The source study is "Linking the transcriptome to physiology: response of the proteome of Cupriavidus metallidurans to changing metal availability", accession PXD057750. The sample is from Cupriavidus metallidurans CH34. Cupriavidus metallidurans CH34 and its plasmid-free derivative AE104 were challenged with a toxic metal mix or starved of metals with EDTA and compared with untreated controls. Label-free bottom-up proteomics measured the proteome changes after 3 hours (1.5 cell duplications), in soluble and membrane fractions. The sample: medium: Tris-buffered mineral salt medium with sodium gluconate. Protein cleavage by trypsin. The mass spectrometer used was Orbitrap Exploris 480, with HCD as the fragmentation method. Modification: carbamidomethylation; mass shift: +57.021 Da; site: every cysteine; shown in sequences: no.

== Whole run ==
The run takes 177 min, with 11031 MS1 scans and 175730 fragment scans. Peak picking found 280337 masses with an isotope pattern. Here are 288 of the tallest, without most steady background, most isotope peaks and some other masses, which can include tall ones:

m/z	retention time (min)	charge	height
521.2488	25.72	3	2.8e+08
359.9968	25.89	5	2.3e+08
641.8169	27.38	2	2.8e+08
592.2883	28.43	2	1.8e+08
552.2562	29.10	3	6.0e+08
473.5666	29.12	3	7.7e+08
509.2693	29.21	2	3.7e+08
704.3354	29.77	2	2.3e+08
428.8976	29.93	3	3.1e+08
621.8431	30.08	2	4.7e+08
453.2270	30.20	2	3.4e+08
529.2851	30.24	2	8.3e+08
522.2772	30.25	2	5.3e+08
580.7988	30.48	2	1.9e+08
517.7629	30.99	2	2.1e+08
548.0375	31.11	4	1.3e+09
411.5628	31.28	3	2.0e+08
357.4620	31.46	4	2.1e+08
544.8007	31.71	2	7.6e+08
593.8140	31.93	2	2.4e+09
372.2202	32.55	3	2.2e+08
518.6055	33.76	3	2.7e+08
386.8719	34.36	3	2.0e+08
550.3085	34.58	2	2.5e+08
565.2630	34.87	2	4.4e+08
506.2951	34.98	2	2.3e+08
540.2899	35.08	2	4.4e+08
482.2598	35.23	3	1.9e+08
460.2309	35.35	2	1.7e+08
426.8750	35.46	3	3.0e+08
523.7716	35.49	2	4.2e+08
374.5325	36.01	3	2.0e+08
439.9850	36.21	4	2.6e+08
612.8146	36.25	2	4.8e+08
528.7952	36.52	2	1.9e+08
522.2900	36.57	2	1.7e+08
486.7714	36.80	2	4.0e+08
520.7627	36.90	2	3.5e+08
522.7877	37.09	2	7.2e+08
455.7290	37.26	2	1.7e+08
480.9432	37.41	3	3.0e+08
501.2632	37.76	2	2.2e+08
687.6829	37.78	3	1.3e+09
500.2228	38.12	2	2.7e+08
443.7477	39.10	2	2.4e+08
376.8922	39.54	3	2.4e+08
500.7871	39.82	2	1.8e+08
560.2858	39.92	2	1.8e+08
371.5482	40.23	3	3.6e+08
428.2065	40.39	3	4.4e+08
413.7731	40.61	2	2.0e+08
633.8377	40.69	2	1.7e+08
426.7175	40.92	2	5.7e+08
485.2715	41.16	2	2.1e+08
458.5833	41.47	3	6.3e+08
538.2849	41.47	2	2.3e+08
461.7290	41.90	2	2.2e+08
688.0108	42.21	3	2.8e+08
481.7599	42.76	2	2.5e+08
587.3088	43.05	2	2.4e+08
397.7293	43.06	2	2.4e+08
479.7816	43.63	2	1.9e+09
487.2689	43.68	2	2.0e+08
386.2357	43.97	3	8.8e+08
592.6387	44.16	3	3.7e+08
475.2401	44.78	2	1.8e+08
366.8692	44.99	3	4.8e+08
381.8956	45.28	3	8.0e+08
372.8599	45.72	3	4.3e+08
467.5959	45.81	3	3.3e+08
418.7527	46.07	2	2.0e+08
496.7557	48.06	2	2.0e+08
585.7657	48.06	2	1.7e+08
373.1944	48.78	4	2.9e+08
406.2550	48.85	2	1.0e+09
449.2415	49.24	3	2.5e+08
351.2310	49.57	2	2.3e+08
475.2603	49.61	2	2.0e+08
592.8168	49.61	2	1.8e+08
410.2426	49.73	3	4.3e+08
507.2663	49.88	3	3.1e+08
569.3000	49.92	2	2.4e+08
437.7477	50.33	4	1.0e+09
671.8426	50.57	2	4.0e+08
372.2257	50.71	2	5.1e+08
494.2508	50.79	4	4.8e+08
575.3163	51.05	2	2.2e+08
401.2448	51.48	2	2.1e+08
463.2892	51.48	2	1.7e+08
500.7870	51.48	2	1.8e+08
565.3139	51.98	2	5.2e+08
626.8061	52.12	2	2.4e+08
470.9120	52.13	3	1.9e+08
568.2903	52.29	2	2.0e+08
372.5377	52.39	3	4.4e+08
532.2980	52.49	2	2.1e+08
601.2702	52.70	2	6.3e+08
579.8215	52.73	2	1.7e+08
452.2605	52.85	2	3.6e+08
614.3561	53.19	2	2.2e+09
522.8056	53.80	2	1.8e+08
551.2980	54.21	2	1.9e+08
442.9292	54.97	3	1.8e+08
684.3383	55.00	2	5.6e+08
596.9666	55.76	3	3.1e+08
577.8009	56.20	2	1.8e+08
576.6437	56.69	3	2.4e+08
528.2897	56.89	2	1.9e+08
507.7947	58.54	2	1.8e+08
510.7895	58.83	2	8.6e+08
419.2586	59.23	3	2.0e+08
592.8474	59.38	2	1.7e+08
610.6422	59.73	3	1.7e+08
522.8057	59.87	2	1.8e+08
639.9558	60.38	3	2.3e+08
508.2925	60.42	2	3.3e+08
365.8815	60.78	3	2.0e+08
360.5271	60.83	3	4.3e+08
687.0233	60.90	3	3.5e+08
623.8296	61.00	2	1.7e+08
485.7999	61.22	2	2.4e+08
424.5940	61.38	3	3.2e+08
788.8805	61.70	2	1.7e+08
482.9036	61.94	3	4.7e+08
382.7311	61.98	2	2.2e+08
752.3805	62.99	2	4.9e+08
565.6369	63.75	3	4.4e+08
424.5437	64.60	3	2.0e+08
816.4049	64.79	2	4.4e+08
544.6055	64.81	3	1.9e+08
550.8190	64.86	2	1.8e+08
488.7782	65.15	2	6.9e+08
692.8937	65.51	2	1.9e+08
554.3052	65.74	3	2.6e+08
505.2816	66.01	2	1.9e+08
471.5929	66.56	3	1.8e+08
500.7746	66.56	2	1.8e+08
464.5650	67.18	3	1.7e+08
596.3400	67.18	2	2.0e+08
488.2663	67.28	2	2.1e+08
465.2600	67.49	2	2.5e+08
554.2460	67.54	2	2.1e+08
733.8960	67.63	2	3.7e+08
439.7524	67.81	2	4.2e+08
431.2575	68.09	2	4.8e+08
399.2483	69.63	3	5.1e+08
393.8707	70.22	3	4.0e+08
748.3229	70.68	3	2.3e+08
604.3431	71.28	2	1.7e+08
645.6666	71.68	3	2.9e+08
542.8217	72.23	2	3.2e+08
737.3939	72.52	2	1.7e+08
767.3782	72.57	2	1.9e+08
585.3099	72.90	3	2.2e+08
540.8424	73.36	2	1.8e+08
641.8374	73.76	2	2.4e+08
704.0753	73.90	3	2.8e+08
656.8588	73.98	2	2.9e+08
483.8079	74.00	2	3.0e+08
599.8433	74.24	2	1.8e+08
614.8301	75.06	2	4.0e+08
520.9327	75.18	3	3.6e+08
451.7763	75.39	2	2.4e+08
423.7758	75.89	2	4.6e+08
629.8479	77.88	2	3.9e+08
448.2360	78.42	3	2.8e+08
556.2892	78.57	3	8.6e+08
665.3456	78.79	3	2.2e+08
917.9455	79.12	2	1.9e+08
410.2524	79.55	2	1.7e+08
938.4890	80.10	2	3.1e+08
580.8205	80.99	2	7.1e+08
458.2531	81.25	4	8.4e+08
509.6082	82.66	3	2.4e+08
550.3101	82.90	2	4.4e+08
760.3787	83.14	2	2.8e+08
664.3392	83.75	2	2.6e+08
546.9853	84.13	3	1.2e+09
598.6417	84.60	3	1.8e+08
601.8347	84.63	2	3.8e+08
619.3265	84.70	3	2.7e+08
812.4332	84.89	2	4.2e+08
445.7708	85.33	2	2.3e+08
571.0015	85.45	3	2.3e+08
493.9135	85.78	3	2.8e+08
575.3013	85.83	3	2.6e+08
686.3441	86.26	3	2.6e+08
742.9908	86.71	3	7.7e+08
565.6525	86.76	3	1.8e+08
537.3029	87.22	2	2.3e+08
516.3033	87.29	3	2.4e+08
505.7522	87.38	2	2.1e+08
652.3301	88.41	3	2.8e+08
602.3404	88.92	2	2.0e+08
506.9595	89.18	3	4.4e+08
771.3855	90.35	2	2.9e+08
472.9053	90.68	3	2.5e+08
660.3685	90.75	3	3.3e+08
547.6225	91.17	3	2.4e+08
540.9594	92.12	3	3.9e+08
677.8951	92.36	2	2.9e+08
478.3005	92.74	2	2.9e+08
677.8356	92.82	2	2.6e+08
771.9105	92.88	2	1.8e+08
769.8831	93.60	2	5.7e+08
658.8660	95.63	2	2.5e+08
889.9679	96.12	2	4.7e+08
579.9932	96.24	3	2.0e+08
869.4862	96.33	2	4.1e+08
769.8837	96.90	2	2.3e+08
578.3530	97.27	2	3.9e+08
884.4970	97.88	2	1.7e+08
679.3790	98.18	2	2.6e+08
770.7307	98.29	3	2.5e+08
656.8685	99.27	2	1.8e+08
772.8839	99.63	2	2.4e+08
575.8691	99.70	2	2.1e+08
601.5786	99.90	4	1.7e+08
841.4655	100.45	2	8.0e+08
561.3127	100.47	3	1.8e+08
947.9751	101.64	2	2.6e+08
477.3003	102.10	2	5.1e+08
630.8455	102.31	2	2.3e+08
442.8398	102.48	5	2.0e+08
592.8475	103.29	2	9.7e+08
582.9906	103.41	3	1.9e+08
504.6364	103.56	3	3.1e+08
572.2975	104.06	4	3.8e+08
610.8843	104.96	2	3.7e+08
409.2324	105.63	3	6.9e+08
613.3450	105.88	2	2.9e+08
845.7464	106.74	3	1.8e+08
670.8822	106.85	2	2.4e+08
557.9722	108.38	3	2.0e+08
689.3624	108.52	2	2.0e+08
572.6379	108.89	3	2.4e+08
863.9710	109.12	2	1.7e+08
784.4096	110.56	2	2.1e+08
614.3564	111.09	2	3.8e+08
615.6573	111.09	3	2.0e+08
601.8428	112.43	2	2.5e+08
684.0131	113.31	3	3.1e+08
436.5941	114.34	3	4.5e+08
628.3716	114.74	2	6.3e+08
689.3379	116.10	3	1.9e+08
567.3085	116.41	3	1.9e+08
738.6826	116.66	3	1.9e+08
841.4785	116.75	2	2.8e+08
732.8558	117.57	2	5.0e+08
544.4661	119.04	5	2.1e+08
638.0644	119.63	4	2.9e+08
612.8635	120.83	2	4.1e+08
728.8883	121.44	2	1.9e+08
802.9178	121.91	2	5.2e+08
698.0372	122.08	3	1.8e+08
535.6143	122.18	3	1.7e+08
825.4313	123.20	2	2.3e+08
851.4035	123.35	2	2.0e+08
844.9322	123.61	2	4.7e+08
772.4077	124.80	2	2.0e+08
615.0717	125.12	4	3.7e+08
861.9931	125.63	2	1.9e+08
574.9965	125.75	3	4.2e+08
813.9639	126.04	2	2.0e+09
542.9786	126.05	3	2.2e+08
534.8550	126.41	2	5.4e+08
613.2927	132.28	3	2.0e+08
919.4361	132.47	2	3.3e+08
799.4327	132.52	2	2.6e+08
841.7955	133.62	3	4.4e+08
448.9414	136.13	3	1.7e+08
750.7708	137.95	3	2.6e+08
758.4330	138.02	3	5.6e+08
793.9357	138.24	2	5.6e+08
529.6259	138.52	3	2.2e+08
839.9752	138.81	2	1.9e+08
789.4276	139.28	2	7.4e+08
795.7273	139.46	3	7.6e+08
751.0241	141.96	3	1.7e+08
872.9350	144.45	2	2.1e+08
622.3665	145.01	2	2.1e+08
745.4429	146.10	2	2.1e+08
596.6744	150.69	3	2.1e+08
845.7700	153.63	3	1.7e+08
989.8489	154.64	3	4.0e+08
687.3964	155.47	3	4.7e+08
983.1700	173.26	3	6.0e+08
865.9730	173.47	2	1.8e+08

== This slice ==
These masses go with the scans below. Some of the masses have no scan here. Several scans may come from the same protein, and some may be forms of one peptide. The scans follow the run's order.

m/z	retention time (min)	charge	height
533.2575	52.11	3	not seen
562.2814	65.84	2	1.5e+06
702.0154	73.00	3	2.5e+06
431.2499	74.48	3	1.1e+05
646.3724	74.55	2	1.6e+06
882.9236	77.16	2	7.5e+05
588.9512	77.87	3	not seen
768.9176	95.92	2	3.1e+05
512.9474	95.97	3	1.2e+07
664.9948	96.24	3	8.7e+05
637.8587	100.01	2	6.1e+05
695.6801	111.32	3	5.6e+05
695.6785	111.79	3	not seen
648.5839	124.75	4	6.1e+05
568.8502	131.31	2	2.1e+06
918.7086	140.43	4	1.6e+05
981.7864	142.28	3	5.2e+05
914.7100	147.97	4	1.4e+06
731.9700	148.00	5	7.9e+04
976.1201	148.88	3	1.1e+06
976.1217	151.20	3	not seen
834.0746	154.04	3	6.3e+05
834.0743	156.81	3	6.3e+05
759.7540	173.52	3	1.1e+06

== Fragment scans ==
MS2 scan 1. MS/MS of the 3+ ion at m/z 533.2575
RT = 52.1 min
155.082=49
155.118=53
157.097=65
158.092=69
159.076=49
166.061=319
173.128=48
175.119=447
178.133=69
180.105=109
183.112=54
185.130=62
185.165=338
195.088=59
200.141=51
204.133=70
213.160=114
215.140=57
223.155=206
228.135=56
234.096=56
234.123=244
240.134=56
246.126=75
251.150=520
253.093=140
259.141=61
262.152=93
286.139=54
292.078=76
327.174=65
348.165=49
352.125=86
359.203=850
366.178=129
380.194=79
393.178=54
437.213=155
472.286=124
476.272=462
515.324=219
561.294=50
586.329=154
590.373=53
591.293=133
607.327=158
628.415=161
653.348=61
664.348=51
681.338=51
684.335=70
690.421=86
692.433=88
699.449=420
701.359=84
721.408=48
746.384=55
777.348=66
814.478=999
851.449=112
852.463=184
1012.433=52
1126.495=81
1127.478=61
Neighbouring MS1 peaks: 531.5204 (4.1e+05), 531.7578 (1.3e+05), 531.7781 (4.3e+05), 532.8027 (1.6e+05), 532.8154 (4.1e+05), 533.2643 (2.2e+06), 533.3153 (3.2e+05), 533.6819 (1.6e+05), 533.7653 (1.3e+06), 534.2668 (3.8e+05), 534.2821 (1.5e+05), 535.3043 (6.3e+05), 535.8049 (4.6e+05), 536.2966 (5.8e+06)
What it could be:
1. LEHGPFSEDNLPSR - 95%
Annotated peaks:
359.203	y3
175.119	y1
437.213	b4
586.329	y5
472.286	y4
180.105	y3^2
262.152	y2
701.359	y6
1126.495	b10
380.194	b3
684.335	y6-NH3
158.092	y1-NH3
215.140	a2
228.135	y4-NH3^2
1012.433	b9
681.338	b6

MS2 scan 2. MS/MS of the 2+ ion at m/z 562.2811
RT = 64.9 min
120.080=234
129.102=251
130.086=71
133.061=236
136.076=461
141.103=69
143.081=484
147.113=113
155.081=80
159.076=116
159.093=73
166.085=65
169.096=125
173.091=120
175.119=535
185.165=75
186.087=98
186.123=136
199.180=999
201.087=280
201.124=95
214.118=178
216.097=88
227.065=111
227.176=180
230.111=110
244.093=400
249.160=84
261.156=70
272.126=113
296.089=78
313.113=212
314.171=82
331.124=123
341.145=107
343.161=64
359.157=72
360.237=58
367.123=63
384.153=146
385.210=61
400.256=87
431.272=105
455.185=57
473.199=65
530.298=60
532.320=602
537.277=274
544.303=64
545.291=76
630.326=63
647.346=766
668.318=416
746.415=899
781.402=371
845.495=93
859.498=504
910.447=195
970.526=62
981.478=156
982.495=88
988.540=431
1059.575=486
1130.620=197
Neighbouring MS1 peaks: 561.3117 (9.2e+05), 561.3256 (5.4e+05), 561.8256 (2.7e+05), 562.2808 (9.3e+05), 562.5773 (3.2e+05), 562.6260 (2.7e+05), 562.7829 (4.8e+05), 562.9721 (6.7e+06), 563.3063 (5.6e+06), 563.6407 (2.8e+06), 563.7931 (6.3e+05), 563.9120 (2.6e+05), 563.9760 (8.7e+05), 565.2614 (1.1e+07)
What it could be:
1. AAAELMSQFR - 99%
Annotated peaks:
175.119	y1
143.081	b2
668.318	y5
781.402	y6
537.277	y4
120.080	F immonium
910.447	y7
214.118	b3
981.478	y8
186.123	a3
272.126	int(AAE)
314.171	int(AEL)
343.161	b4
385.210	int(AAEL)

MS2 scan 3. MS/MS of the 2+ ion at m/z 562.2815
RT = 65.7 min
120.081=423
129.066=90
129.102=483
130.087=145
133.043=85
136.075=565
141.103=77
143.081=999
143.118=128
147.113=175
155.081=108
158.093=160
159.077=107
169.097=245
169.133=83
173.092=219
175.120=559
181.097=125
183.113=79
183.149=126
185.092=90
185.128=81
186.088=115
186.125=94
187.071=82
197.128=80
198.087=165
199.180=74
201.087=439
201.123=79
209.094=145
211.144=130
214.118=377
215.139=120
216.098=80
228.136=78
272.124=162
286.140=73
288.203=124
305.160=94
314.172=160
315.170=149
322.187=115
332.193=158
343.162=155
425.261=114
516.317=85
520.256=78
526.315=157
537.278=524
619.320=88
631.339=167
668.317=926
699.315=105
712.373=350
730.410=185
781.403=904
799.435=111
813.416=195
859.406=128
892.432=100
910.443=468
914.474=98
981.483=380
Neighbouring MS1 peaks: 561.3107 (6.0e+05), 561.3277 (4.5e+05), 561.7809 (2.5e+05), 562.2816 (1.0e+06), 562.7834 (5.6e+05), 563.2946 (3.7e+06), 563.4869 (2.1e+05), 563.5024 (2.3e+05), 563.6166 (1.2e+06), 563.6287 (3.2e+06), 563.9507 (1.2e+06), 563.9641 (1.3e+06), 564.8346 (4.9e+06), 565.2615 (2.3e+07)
The same precursor as scan 2. Recurring here: scan 2's b3, b4, y1, y4, y5, y6, y7 and y8.
What it could be:
1. AAAELMSQFR - 99%
Annotated peaks:
143.081	b2
668.317	y5
781.403	y6
175.120	y1
537.278	y4
910.443	y7
201.087	int(AE)
120.081	F immonium
981.483	y8
214.118	b3
173.092	int(AE-CO)
198.087	int(SQ-H2O)
272.124	int(AAE)
314.172	int(AEL)
158.093	y1-NH3
343.162	b4
322.187	y2
892.432	y7-H2O
186.125	a3
305.160	y2-NH3
216.098	int(SQ)
520.256	y4-NH3

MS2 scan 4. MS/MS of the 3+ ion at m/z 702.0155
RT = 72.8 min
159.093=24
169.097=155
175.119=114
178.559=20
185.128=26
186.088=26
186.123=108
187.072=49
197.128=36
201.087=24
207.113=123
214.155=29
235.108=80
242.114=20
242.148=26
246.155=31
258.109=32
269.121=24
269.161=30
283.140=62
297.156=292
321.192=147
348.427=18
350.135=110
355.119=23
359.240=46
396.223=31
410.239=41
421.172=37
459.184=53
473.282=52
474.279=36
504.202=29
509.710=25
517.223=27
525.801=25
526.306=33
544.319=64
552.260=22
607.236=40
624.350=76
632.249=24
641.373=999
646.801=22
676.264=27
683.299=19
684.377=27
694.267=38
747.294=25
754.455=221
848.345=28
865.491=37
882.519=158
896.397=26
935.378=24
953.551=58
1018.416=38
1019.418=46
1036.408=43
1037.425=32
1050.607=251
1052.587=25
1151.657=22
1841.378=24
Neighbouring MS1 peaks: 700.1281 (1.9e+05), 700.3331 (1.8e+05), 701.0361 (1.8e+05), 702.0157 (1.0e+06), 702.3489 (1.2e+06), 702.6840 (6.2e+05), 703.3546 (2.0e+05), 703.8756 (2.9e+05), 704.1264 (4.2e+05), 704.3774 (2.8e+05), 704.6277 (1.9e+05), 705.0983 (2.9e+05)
What it could be:
1. YADAGESATSTPAQLPANLAR - 99%
Annotated peaks:
641.373	y6
297.156	int(PAQ)
1050.607	y10
754.455	y7
882.519	y8
169.097	int(PA)
321.192	y6^2
207.113	a2
175.119	y1
350.135	b3
235.108	b2
624.350	y6-NH3
544.319	y5
283.140	int(PAN)
953.551	y9
473.282	y4
187.072	int(AD)
359.240	y3
410.239	int(PAQL)
607.236	b6
694.267	b7
421.172	b4
865.491	y8-NH3
258.109	int(ADA)
246.155	y2
396.223	int(LPAN)
214.155	int(QL-CO)
848.345	b9-H2O
676.264	b7-H2O
186.088	int(AN)
242.148	int(QL)
185.128	int(LA)
747.294	b8-H2O
525.801	y10^2
935.378	b10-H2O
1151.657	y11

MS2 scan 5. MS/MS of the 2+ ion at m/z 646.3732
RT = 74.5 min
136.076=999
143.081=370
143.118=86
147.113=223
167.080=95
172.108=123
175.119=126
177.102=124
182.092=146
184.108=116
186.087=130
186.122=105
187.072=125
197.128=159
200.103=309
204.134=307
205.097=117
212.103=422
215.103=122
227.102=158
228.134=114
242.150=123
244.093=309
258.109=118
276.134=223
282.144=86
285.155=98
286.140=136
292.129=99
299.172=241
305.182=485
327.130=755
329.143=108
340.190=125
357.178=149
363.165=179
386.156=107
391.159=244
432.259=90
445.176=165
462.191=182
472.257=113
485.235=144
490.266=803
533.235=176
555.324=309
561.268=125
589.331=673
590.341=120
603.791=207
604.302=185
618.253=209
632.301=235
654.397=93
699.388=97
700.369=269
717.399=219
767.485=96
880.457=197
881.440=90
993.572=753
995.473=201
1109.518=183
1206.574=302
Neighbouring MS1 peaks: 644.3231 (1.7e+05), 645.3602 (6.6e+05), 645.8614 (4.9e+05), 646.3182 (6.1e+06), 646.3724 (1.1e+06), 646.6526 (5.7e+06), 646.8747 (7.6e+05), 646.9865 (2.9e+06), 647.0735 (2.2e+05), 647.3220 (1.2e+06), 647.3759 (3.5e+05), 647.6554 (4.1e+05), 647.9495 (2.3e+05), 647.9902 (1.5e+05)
What it could be:
1. QAVPEIVPPVSR - 85%
Annotated peaks:
993.572	y9
555.324	y5
200.103	b2
299.172	b3
182.092	b2-H2O
175.119	y1
172.108	a2
767.485	y7
654.397	y6
282.144	b3-NH3

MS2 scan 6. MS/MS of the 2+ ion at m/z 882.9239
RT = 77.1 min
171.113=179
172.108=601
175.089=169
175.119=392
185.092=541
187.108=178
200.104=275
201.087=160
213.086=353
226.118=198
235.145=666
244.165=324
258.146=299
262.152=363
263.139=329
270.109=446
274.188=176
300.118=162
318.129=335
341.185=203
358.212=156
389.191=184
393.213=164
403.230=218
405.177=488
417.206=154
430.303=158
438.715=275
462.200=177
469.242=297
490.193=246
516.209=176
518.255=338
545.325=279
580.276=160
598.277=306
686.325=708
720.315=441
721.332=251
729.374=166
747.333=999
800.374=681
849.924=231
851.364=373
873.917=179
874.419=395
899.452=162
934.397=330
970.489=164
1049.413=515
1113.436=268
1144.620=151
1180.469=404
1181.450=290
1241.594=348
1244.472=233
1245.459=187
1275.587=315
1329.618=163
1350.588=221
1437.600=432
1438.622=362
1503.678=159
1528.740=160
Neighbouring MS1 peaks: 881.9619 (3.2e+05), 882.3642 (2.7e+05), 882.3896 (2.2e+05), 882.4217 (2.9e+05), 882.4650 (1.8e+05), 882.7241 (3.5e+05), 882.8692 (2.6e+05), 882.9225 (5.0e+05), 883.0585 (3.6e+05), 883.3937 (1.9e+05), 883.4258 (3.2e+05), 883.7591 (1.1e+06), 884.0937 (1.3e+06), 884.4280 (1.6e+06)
What it could be:
1. EALFELADRDDVESR - 90%
Annotated peaks:
720.315	y6
874.419	prec-NH3^2
175.119	y1
262.152	y2
1275.587	b11
438.715	y7^2
873.917	prec-H2O^2
201.087	b2

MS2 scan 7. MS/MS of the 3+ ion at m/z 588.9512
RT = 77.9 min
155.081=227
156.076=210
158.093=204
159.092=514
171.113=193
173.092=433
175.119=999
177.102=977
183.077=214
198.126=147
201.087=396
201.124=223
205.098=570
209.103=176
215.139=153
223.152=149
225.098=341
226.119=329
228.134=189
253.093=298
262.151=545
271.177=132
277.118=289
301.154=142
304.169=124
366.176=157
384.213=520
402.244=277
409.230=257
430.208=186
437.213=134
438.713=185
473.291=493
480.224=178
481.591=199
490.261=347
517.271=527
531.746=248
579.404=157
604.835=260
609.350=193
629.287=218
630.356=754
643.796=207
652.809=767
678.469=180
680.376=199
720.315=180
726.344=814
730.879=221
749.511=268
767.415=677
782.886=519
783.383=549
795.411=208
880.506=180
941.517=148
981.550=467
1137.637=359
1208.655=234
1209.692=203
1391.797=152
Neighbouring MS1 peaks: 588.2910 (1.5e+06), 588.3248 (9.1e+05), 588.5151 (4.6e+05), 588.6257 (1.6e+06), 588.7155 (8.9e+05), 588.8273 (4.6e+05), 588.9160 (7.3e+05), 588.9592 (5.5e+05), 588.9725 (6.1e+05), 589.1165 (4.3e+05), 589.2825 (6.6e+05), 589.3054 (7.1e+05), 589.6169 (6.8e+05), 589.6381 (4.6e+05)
Same neutral mass as scan 6, at another charge. The peaks in common include that scan's b2, y1, y2, y6 and y7^2.
What it could be:
1. EALFELADRDDVESR - 99%
Annotated peaks:
175.119	y1
726.344	y12^2
652.809	y11^2
783.383	y13^2+i
262.151	y2
782.886	y13^2
173.092	a2
201.087	b2
490.261	y4
531.746	y9^2
629.287	b11-H2O^2
183.077	b2-H2O
643.796	y11-H2O^2
158.093	y1-NH3
438.713	y7^2
720.315	y6

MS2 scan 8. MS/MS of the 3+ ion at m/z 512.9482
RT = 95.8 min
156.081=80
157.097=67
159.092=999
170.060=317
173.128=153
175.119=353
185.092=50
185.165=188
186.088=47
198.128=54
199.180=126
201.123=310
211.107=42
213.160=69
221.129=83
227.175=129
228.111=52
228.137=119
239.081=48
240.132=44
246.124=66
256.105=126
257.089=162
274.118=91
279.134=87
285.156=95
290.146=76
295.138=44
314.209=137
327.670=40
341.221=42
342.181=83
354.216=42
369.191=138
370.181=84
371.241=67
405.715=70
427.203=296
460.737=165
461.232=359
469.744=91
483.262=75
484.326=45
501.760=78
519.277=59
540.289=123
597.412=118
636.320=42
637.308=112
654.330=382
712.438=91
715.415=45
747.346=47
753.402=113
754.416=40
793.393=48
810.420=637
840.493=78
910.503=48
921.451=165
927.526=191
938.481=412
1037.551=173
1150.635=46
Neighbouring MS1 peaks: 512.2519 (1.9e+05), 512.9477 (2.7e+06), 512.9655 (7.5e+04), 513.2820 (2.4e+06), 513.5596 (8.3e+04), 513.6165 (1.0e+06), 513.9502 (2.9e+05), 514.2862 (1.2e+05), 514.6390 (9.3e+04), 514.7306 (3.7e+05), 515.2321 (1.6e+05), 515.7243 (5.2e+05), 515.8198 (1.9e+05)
What it could be:
1. WSLLVQGVNLHDR - 99%
Annotated peaks:
159.092	W immonium
810.420	y7
938.481	y8
654.330	y5
461.232	y8-NH3^2
175.119	y1
201.123	int(SL)
427.203	y3
185.165	int(LV-CO)
1037.551	y9
460.737	y8-H2O^2
921.451	y8-NH3
173.128	int(SL-CO)
369.191	b3-H2O
314.209	int(SLL)
227.175	int(LL)
199.180	int(LL-CO)
256.105	b2-H2O
540.289	y4
228.137	int(VQ)
753.402	y6
637.308	y5-NH3
285.156	int(VQG)
274.118	b2
469.744	y8^2
290.146	y2
405.715	y7^2
213.160	int(LV)
157.097	int(GV)
246.124	a2
519.277	y9^2
793.393	y7-NH3
186.088	int(QG)
1150.635	y10
341.221	int(LVQ)
636.320	y5-H2O
327.670	y5^2

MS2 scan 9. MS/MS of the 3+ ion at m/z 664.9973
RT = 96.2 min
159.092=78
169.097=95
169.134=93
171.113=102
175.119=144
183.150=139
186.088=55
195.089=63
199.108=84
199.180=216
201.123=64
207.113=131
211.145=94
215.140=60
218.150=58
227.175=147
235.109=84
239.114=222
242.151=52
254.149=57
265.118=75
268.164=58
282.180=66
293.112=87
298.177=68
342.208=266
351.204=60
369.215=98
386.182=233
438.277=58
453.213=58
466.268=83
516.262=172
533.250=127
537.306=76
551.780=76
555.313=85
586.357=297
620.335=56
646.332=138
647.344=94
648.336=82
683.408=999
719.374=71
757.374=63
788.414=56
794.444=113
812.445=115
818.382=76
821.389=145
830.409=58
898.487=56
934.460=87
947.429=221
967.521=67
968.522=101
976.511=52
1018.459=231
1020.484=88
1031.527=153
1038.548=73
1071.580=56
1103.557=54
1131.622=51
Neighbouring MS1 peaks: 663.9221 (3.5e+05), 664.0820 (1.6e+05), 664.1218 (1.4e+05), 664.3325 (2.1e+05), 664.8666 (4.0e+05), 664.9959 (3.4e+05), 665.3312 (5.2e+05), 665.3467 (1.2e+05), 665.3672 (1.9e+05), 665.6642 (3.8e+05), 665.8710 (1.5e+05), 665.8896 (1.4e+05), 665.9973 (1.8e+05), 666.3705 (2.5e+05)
What it could be:
1. THFFLN[Deamidated]GEAYEPPASLAK - 95%
Annotated peaks:
683.408	y7
586.357	y6
342.208	y7^2
386.182	b3
1018.459	b9
239.114	b2
947.429	b8
646.332	b5
207.113	int(AY-CO)
533.250	b4
812.445	y8
794.444	y8-H2O
369.215	int(PASL)
169.097	int(PA)
293.112	int(YE)
235.109	int(AY)
466.268	int(PPASL)
537.306	int(PPASLA)
818.382	b7
265.118	int(YE-CO)
201.123	y2-NH3
218.150	y2

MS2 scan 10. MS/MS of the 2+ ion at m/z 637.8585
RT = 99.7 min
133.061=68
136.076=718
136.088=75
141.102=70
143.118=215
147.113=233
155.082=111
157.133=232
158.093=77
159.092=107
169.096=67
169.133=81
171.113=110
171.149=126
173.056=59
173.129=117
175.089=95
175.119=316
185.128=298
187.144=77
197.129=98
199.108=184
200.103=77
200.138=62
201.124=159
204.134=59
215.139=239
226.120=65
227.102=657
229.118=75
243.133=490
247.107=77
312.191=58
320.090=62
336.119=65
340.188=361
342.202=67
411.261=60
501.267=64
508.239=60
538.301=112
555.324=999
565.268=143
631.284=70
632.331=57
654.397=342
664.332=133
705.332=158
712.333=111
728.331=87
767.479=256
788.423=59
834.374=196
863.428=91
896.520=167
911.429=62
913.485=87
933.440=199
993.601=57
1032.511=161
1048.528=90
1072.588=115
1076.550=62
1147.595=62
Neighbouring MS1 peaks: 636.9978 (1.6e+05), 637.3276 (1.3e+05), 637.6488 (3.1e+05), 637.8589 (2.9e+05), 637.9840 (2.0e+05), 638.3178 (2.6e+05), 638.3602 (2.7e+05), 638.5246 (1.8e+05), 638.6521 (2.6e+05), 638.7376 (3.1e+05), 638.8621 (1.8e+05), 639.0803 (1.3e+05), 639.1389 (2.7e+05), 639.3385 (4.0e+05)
Against scan 5, the neutral mass is about 17.03 Da lighter. The peaks in common include scan 5's y1, y5, y6 and y7.
What it could be:
1. [Gln->pyro-Glu]-QAVPEIVPPVSR - 85%
Annotated peaks:
555.324	y5
340.188	int(PEI)
654.397	y6
175.119	y1
767.479	y7
896.520	y8
538.301	y5-NH3
155.082	a2
158.093	y1-NH3
342.202	int(EIV)
508.239	b5

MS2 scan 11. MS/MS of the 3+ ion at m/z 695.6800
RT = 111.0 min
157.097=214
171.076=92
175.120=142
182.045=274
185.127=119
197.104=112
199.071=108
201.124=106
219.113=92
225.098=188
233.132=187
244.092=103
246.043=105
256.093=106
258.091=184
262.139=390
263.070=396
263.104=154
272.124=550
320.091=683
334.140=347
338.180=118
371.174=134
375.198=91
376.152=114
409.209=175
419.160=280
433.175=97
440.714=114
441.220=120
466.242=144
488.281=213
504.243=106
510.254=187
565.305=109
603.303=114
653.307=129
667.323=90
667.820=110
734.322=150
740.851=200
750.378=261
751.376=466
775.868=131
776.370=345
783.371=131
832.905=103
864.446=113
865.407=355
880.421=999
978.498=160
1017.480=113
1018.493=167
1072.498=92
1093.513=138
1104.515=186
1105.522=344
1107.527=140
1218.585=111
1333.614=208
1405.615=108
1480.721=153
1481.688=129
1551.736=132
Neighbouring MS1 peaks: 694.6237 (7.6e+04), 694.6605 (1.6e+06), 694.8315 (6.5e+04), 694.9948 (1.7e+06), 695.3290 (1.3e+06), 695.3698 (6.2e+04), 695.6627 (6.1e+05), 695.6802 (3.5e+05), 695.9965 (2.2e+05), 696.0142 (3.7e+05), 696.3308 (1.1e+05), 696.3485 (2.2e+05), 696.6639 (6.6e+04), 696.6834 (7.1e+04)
What it could be:
1. SHLGAVEGIQDLDFDLAER - 99%
Annotated peaks:
751.376	b8
865.407	y7
750.378	y6
488.281	y4
225.098	b2
978.498	y8
466.242	b5
175.120	y1
1107.527	b11
1093.513	y9
338.180	b3
603.303	y5
864.446	b9
197.104	a2
565.305	b6
375.198	y3
Further peaks fit a co-eluting peptide: VGDM[Oxidation]IAFDISHPCLTFDK, 3+, precursor 694.66. Ions: b2 157.097, y2 262.139, b3 272.124, y3 409.209, b4 419.160, y4 510.254, y6 783.371, y7 880.421, y8 1017.480, y9 1104.515

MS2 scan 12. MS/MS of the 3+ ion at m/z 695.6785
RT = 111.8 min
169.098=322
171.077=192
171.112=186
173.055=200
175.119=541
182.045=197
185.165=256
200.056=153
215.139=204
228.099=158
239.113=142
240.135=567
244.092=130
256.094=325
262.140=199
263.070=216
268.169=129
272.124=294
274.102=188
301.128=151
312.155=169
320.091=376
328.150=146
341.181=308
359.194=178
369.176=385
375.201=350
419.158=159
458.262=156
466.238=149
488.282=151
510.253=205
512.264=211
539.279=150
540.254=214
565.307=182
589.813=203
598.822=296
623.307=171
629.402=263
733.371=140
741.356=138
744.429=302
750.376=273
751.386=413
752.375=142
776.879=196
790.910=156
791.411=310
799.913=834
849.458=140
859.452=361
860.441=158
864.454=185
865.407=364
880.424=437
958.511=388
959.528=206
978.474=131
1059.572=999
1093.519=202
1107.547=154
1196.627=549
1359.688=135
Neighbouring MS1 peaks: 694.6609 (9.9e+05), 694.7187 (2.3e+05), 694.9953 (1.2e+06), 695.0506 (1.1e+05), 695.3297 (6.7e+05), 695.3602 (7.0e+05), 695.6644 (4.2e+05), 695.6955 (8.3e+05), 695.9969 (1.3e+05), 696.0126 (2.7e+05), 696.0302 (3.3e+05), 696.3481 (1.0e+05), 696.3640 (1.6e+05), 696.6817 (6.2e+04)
The same precursor as scan 11. Recurring here: that scan's b9, b11, y1, y3, y4, y6, y7 and y9.
What it could be:
1. SHLGAVEGIQDLDFDLAER - 99%
Annotated peaks:
175.119	y1
751.386	b8
865.407	y7
375.201	y3
750.376	y6
1093.519	y9
864.454	b9
565.307	b6
1107.547	b11
488.282	y4
466.238	b5
733.371	b8-H2O
978.474	y8
Further peaks fit a co-eluting peptide: VGDM[Oxidation]IAFDISHPCLTFDK, 3+, precursor 694.66. Ions: y2 262.140, b3 272.124, b4 419.158, y4 510.253, y7 880.424

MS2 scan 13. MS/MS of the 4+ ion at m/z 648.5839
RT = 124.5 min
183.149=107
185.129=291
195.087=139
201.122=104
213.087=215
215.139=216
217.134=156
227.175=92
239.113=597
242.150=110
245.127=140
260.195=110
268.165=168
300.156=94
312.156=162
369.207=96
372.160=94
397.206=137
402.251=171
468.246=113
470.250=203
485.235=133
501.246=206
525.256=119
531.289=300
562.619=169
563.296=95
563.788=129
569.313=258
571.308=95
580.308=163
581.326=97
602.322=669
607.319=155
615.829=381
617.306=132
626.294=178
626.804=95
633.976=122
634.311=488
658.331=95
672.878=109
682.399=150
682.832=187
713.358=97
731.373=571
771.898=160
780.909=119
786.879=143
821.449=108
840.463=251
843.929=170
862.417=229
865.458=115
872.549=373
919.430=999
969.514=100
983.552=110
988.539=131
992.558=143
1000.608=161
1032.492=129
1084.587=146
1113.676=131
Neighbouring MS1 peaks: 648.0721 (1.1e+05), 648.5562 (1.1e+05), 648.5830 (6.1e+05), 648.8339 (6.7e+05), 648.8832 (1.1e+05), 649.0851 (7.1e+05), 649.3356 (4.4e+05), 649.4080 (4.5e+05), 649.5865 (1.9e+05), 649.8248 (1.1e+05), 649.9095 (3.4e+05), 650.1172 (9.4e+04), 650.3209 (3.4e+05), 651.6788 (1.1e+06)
What it could be:
1. HTPDAIKPAVEAIESLGMEAEVQR - 90%
Annotated peaks:
919.430	y8
602.322	y5
239.113	b2
731.373	y6
615.829	b12^2
531.289	y4
862.417	y7
402.251	y3
268.165	int(PAV)
580.308	b11^2
771.898	b15-NH3^2
607.319	b12-NH3^2
397.206	int(PDAI)
617.306	b6-H2O
865.458	b17^2
468.246	int(PAVEA)
713.358	y6-H2O
581.326	int(PAVEAI)
571.308	b11-H2O^2
300.156	int(DAI)

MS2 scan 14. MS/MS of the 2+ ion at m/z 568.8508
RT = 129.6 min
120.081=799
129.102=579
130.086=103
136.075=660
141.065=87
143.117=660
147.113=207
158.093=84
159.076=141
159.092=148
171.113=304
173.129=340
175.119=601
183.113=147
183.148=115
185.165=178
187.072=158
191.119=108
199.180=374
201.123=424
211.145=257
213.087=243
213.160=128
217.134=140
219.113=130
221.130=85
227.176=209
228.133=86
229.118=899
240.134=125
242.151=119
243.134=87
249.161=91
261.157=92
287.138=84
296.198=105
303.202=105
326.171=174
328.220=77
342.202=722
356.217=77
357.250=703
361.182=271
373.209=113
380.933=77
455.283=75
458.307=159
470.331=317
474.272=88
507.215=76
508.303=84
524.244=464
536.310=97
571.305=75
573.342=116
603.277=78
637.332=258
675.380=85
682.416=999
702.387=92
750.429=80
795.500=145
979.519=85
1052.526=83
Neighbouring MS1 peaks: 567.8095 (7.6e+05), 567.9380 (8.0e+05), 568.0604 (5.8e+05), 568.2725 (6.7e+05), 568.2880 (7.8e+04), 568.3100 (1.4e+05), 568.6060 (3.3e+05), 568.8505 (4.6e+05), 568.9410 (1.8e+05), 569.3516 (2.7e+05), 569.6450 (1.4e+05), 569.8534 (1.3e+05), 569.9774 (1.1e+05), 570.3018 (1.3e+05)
What it could be:
1. LDLIPDLPLK - 99%
Annotated peaks:
682.416	y6
229.118	b2
342.202	b3
357.250	y3
129.102	y1-H2O
201.123	a2
470.331	y4
147.113	y1
326.171	int(IPD)
795.500	y7
130.086	y1-NH3
536.310	int(PDLPL)
455.283	b4
Further peaks fit a co-eluting peptide: AVAFMMDDALLYGER, 3+, precursor 567.94. Ions: b2 171.113, y1 175.119, b3 242.151, y3 361.182, y4 524.244, y5 637.332

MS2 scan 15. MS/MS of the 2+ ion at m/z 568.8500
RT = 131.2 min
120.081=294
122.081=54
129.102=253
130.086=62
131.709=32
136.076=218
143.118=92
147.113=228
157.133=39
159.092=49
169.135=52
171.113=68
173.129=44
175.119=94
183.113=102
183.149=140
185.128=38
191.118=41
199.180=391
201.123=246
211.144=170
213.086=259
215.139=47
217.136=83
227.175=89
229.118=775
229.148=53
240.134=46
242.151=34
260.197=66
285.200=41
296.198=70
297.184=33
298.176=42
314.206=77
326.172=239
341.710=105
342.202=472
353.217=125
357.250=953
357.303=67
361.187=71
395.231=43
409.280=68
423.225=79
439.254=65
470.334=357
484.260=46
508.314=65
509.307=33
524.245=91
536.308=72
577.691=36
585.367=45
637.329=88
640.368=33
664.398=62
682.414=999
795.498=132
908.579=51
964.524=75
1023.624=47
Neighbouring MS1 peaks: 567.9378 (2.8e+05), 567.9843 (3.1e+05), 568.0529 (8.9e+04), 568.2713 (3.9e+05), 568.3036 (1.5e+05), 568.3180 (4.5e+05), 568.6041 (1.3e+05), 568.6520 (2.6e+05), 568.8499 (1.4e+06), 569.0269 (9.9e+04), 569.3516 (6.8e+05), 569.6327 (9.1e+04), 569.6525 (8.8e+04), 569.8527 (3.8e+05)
Same precursor as scan 14, but 2 min later. Shared peaks include that scan's b2, b3, y1, y3, y4, y6 and y7.
What it could be:
1. LDLIPDLPLK - 99%
Annotated peaks:
682.414	y6
357.250	y3
229.118	b2
342.202	b3
199.180	int(LI-CO)
470.334	y4
213.086	int(PD)
129.102	y1-H2O
201.123	a2
326.172	int(IPD)
147.113	y1
211.144	int(IP)
183.149	int(IP-CO)
795.498	y7
341.710	y6^2
227.175	int(LI)
423.225	int(PDLP)
314.206	a3
536.308	int(PDLPL)
260.197	y2
439.254	int(DLIP)
130.086	y1-NH3
664.398	y6-H2O
908.579	y8
585.367	y5

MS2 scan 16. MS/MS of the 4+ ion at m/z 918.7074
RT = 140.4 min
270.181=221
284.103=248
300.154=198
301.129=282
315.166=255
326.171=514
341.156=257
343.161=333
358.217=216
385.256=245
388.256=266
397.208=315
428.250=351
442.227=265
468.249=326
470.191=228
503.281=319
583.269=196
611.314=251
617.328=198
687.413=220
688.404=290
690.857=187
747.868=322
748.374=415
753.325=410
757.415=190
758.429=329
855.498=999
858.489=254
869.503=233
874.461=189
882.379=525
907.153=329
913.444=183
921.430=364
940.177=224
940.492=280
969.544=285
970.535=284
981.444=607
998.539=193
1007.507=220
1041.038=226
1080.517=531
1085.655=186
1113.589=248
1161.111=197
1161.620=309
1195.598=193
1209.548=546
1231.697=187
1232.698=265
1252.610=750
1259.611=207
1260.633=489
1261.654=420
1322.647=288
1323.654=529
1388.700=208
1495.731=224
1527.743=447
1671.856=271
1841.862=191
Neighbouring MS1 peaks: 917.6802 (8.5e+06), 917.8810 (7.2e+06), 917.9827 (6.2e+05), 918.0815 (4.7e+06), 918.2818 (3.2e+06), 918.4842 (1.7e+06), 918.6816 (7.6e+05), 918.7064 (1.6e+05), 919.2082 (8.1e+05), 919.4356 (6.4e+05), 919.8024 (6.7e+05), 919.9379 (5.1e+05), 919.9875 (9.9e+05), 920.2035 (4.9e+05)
What it could be:
1. WNAGM[Oxidation]VSEFLGTHLSEPKPSVQFDEIEEIPLR - 90%
Annotated peaks:
1260.633	y10
301.129	b2
940.492	y16-NH3^2
1671.856	y14
284.103	b2-NH3
1113.589	y9
385.256	y3
869.503	y7
1495.731	b14-CH4SO
1388.700	y11
998.539	y8

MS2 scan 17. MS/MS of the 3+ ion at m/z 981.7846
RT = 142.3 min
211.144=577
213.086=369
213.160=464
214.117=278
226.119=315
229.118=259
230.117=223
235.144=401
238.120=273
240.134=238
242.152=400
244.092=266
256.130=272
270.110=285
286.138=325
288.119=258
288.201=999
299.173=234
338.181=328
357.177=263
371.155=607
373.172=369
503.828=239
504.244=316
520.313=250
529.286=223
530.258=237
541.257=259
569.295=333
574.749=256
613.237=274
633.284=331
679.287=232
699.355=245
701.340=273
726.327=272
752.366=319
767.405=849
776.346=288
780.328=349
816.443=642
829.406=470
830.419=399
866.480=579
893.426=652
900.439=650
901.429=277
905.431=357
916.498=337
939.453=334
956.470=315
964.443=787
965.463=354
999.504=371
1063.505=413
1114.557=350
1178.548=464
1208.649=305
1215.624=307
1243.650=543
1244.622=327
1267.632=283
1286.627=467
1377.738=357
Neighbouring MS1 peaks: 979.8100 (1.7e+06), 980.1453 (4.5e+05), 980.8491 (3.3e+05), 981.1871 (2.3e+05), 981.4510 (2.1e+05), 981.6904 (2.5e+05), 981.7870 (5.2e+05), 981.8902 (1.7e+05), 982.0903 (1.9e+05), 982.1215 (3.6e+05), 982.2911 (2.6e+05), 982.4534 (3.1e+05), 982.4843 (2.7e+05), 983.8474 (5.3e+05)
What it could be:
1. ADIGFAMGAAGTDTAIETADVALM[Oxidation]DDDLR selected as M+1 - 90%
Annotated peaks:
288.201	y2
964.443	y8
900.439	y8-CH4SO
829.406	y7-CH4SO
1286.627	y12-CH4SO
1178.548	y10
1063.505	b12
905.431	b10
780.328	y6
633.284	y5
504.244	b5
357.177	b4

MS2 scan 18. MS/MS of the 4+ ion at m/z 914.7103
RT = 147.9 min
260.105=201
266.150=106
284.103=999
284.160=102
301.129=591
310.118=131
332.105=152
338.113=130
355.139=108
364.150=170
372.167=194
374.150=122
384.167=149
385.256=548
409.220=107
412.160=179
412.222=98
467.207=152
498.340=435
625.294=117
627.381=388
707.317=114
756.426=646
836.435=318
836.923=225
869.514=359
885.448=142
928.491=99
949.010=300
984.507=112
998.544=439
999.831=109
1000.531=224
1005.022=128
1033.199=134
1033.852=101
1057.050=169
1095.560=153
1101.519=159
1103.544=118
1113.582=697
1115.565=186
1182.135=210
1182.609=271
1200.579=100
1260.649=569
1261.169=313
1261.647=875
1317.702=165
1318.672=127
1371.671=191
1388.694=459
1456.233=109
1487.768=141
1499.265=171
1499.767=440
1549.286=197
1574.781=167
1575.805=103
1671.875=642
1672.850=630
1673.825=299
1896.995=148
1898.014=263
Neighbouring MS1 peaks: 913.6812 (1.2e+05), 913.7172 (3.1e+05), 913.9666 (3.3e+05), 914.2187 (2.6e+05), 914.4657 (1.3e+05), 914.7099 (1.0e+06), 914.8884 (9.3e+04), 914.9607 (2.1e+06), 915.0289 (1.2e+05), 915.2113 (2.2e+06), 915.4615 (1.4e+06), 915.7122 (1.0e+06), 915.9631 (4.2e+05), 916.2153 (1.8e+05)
Relative to scan 16, the neutral mass is about 15.99 Da lighter. Recurring here: scan 16's b2, y3, y7, y8, y9, y10, y11 and y14.
What it could be:
1. WNAGMVSEFLGTHLSEPKPSVQFDEIEEIPLR - 99%
Annotated peaks:
284.103	b2-NH3
1261.647	y10+i
1113.582	y9
756.426	y6
1671.875	y14
301.129	b2
1260.649	y10
385.256	y3
1388.694	y11
1499.767	y26^2+i
998.544	y8
498.340	y4
627.381	y5
869.514	y7
836.435	y14^2
1261.169	y22^2
949.010	y16^2
1898.014	y16+i
1182.135	y20^2
260.105	int(AGM)
372.167	b3
1371.671	y11-NH3
412.160	b4-NH3
1499.265	y26^2
364.150	int(SEF)
1057.050	y18^2
1574.781	y13
1317.702	y23^2
1095.560	y29^3
1896.995	y16
1487.768	y12
1005.022	y17-NH3^2
374.150	int(NAGM)
707.317	b13-NH3^2
999.831	y26^3
355.139	b3-NH3
409.220	int(LGTH)
266.150	int(PSV-H2O)
284.160	int(PSV)
412.222	int(PSVQ)

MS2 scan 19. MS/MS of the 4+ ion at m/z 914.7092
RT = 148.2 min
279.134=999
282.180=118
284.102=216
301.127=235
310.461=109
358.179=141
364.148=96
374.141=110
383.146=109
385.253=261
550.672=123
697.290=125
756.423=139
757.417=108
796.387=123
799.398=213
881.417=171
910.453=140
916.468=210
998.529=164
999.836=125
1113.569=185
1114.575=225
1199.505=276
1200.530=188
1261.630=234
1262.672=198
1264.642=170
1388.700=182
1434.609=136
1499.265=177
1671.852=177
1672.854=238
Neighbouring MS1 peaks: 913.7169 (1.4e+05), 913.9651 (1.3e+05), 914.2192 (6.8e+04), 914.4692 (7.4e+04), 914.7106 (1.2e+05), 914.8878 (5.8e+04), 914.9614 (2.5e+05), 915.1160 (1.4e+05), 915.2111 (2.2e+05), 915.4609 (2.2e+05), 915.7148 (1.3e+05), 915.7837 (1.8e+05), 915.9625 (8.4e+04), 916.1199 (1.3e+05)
Same precursor as scan 18 and at about the same time. Shared peaks include scan 18's b2, y3, y6, y9, y11, y14, y26^2 and y26^3.
What it could be:
1. WNAGMVSEFLGTHLSEPKPSVQFDEIEEIPLR - 90%
Annotated peaks:
385.253	y3
1672.854	y14+i
301.127	b2
1114.575	y9+i
284.102	b2-NH3
799.398	b22^3
1113.569	y9
1388.700	y11
1499.265	y26^2
1671.852	y14
910.453	prec-NH3^4
756.423	y6
999.836	y26^3
364.148	int(SEF)

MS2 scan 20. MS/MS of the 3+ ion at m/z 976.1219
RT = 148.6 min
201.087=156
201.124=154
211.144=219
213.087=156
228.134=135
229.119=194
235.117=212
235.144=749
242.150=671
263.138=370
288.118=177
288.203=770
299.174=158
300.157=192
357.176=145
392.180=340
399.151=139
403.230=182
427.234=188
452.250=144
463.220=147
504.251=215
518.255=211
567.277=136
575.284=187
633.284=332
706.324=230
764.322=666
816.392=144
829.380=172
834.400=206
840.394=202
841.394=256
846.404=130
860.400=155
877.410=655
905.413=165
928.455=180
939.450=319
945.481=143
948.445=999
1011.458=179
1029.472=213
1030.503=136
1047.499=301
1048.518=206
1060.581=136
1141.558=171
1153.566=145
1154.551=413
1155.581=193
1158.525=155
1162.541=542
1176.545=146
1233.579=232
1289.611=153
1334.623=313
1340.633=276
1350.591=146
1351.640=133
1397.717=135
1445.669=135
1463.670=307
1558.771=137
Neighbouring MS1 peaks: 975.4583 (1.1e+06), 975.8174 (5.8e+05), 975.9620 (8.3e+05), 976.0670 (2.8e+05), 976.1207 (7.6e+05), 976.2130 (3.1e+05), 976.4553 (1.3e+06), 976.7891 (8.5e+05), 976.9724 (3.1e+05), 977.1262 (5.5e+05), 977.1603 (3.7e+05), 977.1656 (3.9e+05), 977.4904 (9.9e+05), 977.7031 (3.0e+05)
What it could be:
1. ADIGFAMGAAGTDTAIETADVALMDDDLR - 99%
Annotated peaks:
948.445	y8
288.203	y2
764.322	y6
877.410	y7
1162.541	y10
633.284	y5
1334.623	y12
1463.670	b16
1047.499	y9
1233.579	y11
706.324	b7
504.251	b5
518.255	y4
229.119	int(DI)
300.157	b3
575.284	b6
403.230	y3
1011.458	y19^2
288.118	int(DTA)
905.413	b10
201.124	int(DI-CO)
1350.591	b15
1176.545	y23^2
357.176	b4
1030.503	y9-NH3
1445.669	b16-H2O

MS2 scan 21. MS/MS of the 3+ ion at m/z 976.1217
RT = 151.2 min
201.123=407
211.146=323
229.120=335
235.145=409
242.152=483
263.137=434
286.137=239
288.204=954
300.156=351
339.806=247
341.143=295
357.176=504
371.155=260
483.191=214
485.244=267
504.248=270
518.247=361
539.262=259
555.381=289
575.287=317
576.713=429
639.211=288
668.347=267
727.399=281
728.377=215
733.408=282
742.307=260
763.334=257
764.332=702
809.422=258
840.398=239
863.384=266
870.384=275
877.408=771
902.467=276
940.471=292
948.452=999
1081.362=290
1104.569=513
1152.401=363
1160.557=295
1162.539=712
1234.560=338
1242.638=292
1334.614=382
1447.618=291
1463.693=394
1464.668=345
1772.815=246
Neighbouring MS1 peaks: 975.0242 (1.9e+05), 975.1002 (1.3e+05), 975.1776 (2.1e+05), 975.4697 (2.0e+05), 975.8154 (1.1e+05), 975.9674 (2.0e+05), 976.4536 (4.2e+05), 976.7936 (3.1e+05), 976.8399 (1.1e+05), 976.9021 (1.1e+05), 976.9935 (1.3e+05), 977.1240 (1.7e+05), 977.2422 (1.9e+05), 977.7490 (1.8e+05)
The same precursor as scan 20, but 3 min later. The peaks in common include that scan's b16, y2, y4, y6, y7, y8, y10 and y12.
What it could be:
1. ADIGFAMGAAGTDTAIETADVALMDDDLR - 90%
Annotated peaks:
948.452	y8
288.204	y2
877.408	y7
1162.539	y10
764.332	y6
357.176	b4
1463.693	b16
1334.614	y12
518.247	y4
300.156	b3
575.287	b6
504.248	b5
763.334	b8

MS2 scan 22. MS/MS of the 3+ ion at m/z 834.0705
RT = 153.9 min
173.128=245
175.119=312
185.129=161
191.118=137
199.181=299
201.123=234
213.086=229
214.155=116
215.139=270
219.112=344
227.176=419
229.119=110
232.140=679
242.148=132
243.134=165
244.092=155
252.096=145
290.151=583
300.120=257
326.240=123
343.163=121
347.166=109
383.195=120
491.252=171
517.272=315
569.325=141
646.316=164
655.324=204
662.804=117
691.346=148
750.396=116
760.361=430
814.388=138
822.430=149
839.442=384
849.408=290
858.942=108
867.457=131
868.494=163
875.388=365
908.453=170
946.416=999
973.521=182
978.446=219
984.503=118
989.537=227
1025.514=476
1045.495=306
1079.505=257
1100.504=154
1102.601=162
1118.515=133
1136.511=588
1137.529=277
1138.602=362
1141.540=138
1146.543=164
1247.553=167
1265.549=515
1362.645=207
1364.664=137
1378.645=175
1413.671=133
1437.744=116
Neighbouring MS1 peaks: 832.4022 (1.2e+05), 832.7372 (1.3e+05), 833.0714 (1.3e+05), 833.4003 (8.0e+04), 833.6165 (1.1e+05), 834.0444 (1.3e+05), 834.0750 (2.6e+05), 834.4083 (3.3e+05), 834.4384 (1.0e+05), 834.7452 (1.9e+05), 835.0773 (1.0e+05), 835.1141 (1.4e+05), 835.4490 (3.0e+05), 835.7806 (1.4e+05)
What it could be:
1. ELAGHFLAWLSETVADNEGLDGR - 90%
Annotated peaks:
946.416	y9
232.140	y2
1025.514	b9
760.361	y7
839.442	b8
875.388	y8
1138.602	b10
517.272	y5
175.119	y1
1045.495	y10
215.139	a2
655.324	b6
243.134	b2
1146.543	y11
646.316	y6
242.148	int(LAG)
343.163	int(GLDG)
750.396	b7-H2O
347.166	y3

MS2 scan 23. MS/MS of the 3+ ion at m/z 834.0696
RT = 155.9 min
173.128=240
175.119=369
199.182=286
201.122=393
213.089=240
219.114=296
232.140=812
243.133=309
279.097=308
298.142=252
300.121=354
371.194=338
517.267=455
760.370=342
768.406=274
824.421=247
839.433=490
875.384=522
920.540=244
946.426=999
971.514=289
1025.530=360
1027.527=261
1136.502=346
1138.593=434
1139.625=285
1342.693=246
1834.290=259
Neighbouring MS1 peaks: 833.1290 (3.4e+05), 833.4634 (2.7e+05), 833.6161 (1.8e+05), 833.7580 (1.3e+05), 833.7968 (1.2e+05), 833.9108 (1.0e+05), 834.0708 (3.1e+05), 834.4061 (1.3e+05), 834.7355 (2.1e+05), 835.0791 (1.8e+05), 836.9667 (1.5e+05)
The same precursor as scan 22, but 2 min later. Shared peaks include that scan's b9, b10, y1, y2, y5, y7, y8 and y9.
What it could be:
1. ELAGHFLAWLSETVADNEGLDGR - 90%
Annotated peaks:
946.426	y9
232.140	y2
875.384	y8
839.433	b8
517.267	y5
1138.593	b10
201.122	int(LS)
175.119	y1
1025.530	b9
760.370	y7
371.194	b4
243.133	b2
768.406	b7
173.128	int(LS-CO)

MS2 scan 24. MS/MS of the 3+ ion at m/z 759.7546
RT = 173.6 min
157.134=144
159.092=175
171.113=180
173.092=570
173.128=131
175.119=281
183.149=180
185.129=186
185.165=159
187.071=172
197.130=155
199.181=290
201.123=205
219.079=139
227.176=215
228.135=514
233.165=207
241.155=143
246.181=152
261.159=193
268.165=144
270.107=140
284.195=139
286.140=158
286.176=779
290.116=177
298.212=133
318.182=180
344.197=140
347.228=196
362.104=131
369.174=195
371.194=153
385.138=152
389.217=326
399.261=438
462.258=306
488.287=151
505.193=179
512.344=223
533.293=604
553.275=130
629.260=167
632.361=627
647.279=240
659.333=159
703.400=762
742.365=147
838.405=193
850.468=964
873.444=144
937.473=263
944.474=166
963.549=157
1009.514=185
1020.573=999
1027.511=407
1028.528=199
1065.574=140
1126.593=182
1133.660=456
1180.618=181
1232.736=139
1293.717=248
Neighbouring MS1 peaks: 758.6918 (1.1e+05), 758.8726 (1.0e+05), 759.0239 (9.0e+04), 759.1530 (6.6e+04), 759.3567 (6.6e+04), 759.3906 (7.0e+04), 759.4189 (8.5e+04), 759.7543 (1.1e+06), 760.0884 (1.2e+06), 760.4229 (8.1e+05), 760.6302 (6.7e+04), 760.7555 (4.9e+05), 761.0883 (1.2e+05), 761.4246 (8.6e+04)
What it could be:
1. TAILLMDDATVLGIFAVADTVK - 99%
Annotated peaks:
1020.573	y10
850.468	y8
286.176	b3
703.400	y7
632.361	y6
533.293	y5
173.092	b2
1133.660	y11
399.261	b4
1027.511	b10-H2O
389.217	int(GIFA)
462.258	y4
199.181	int(IL-CO)
512.344	b5
227.176	int(IL)
233.165	int(IF-CO)
201.123	int(TV)
347.228	y3
261.159	int(IF)
185.129	int(AI)
171.113	int(LG)
318.182	int(GIF)
187.071	int(DA)
944.474	b9
286.140	int(VAD)
963.549	y9
246.181	y2
873.444	b8
157.134	int(AI-CO)
268.165	b3-H2O
284.195	int(LGI)
1232.736	y12
298.212	int(AIL)
362.104	int(MDD)
173.128	int(TV-CO)

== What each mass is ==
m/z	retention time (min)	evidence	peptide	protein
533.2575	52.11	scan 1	LEHGPFSEDNLPSR	JmjC domain-containing protein (Q1LPG8)
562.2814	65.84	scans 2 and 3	AAAELMSQFR	JmjC domain-containing protein (Q1LPG8)
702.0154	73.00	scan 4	YADAGESATSTPAQLPANLAR	JmjC domain-containing protein (Q1LPG8)
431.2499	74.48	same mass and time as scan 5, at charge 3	QAVPEIVPPVSR	JmjC domain-containing protein (Q1LPG8)
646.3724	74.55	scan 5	QAVPEIVPPVSR	JmjC domain-containing protein (Q1LPG8)
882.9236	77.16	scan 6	EALFELADRDDVESR	JmjC domain-containing protein (Q1LPG8)
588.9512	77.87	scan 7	EALFELADRDDVESR	JmjC domain-containing protein (Q1LPG8)
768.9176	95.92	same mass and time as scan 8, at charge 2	WSLLVQGVNLHDR	JmjC domain-containing protein (Q1LPG8)
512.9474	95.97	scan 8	WSLLVQGVNLHDR	JmjC domain-containing protein (Q1LPG8)
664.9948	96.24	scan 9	THFFLN[Deamidated]GEAYEPPASLAK	JmjC domain-containing protein (Q1LPG8)
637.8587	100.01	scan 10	[Gln->pyro-Glu]-QAVPEIVPPVSR	JmjC domain-containing protein (Q1LPG8)
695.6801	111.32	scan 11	SHLGAVEGIQDLDFDLAER	cadA
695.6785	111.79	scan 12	SHLGAVEGIQDLDFDLAER	cadA
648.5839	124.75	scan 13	HTPDAIKPAVEAIESLGMEAEVQR	cadA
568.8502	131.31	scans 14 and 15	LDLIPDLPLK	JmjC domain-containing protein (Q1LPG8)
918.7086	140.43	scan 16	WNAGM[Oxidation]VSEFLGTHLSEPKPSVQFDEIEEIPLR	JmjC domain-containing protein (Q1LPG8)
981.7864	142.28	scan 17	ADIGFAMGAAGTDTAIETADVALM[Oxidation]DDDLR selected as M+1	cadA
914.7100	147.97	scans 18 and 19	WNAGMVSEFLGTHLSEPKPSVQFDEIEEIPLR	JmjC domain-containing protein (Q1LPG8)
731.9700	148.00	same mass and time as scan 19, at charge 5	WNAGMVSEFLGTHLSEPKPSVQFDEIEEIPLR	JmjC domain-containing protein (Q1LPG8)
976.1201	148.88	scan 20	ADIGFAMGAAGTDTAIETADVALMDDDLR	cadA
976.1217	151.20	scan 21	ADIGFAMGAAGTDTAIETADVALMDDDLR	cadA
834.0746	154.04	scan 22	ELAGHFLAWLSETVADNEGLDGR	JmjC domain-containing protein (Q1LPG8)
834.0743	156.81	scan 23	ELAGHFLAWLSETVADNEGLDGR	JmjC domain-containing protein (Q1LPG8)
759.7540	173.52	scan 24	TAILLMDDATVLGIFAVADTVK	cadA

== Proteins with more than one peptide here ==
- Scans 1, 2, 3, 4, 5, 6, 7, 8, 9, 10, 14, 15, 16, 18, 19, 22 and 23: 10 peptides of JmjC domain-containing protein (Rmet_1072, Q1LPG8). These scans cover residues 20-46, 57-70, 75-97, 146-155, 204-247, 258-289 and 313-330 of its 375 residues.
- Scans 11, 12, 13, 17, 20, 21 and 24: 4 peptides of Lead/cadmium-transporting ATPase (Cation efflux ATPase) (cadA, Q1LKZ4). These scans cover residues 134-152, 329-352, 788-809 and 888-916 of its 984 residues.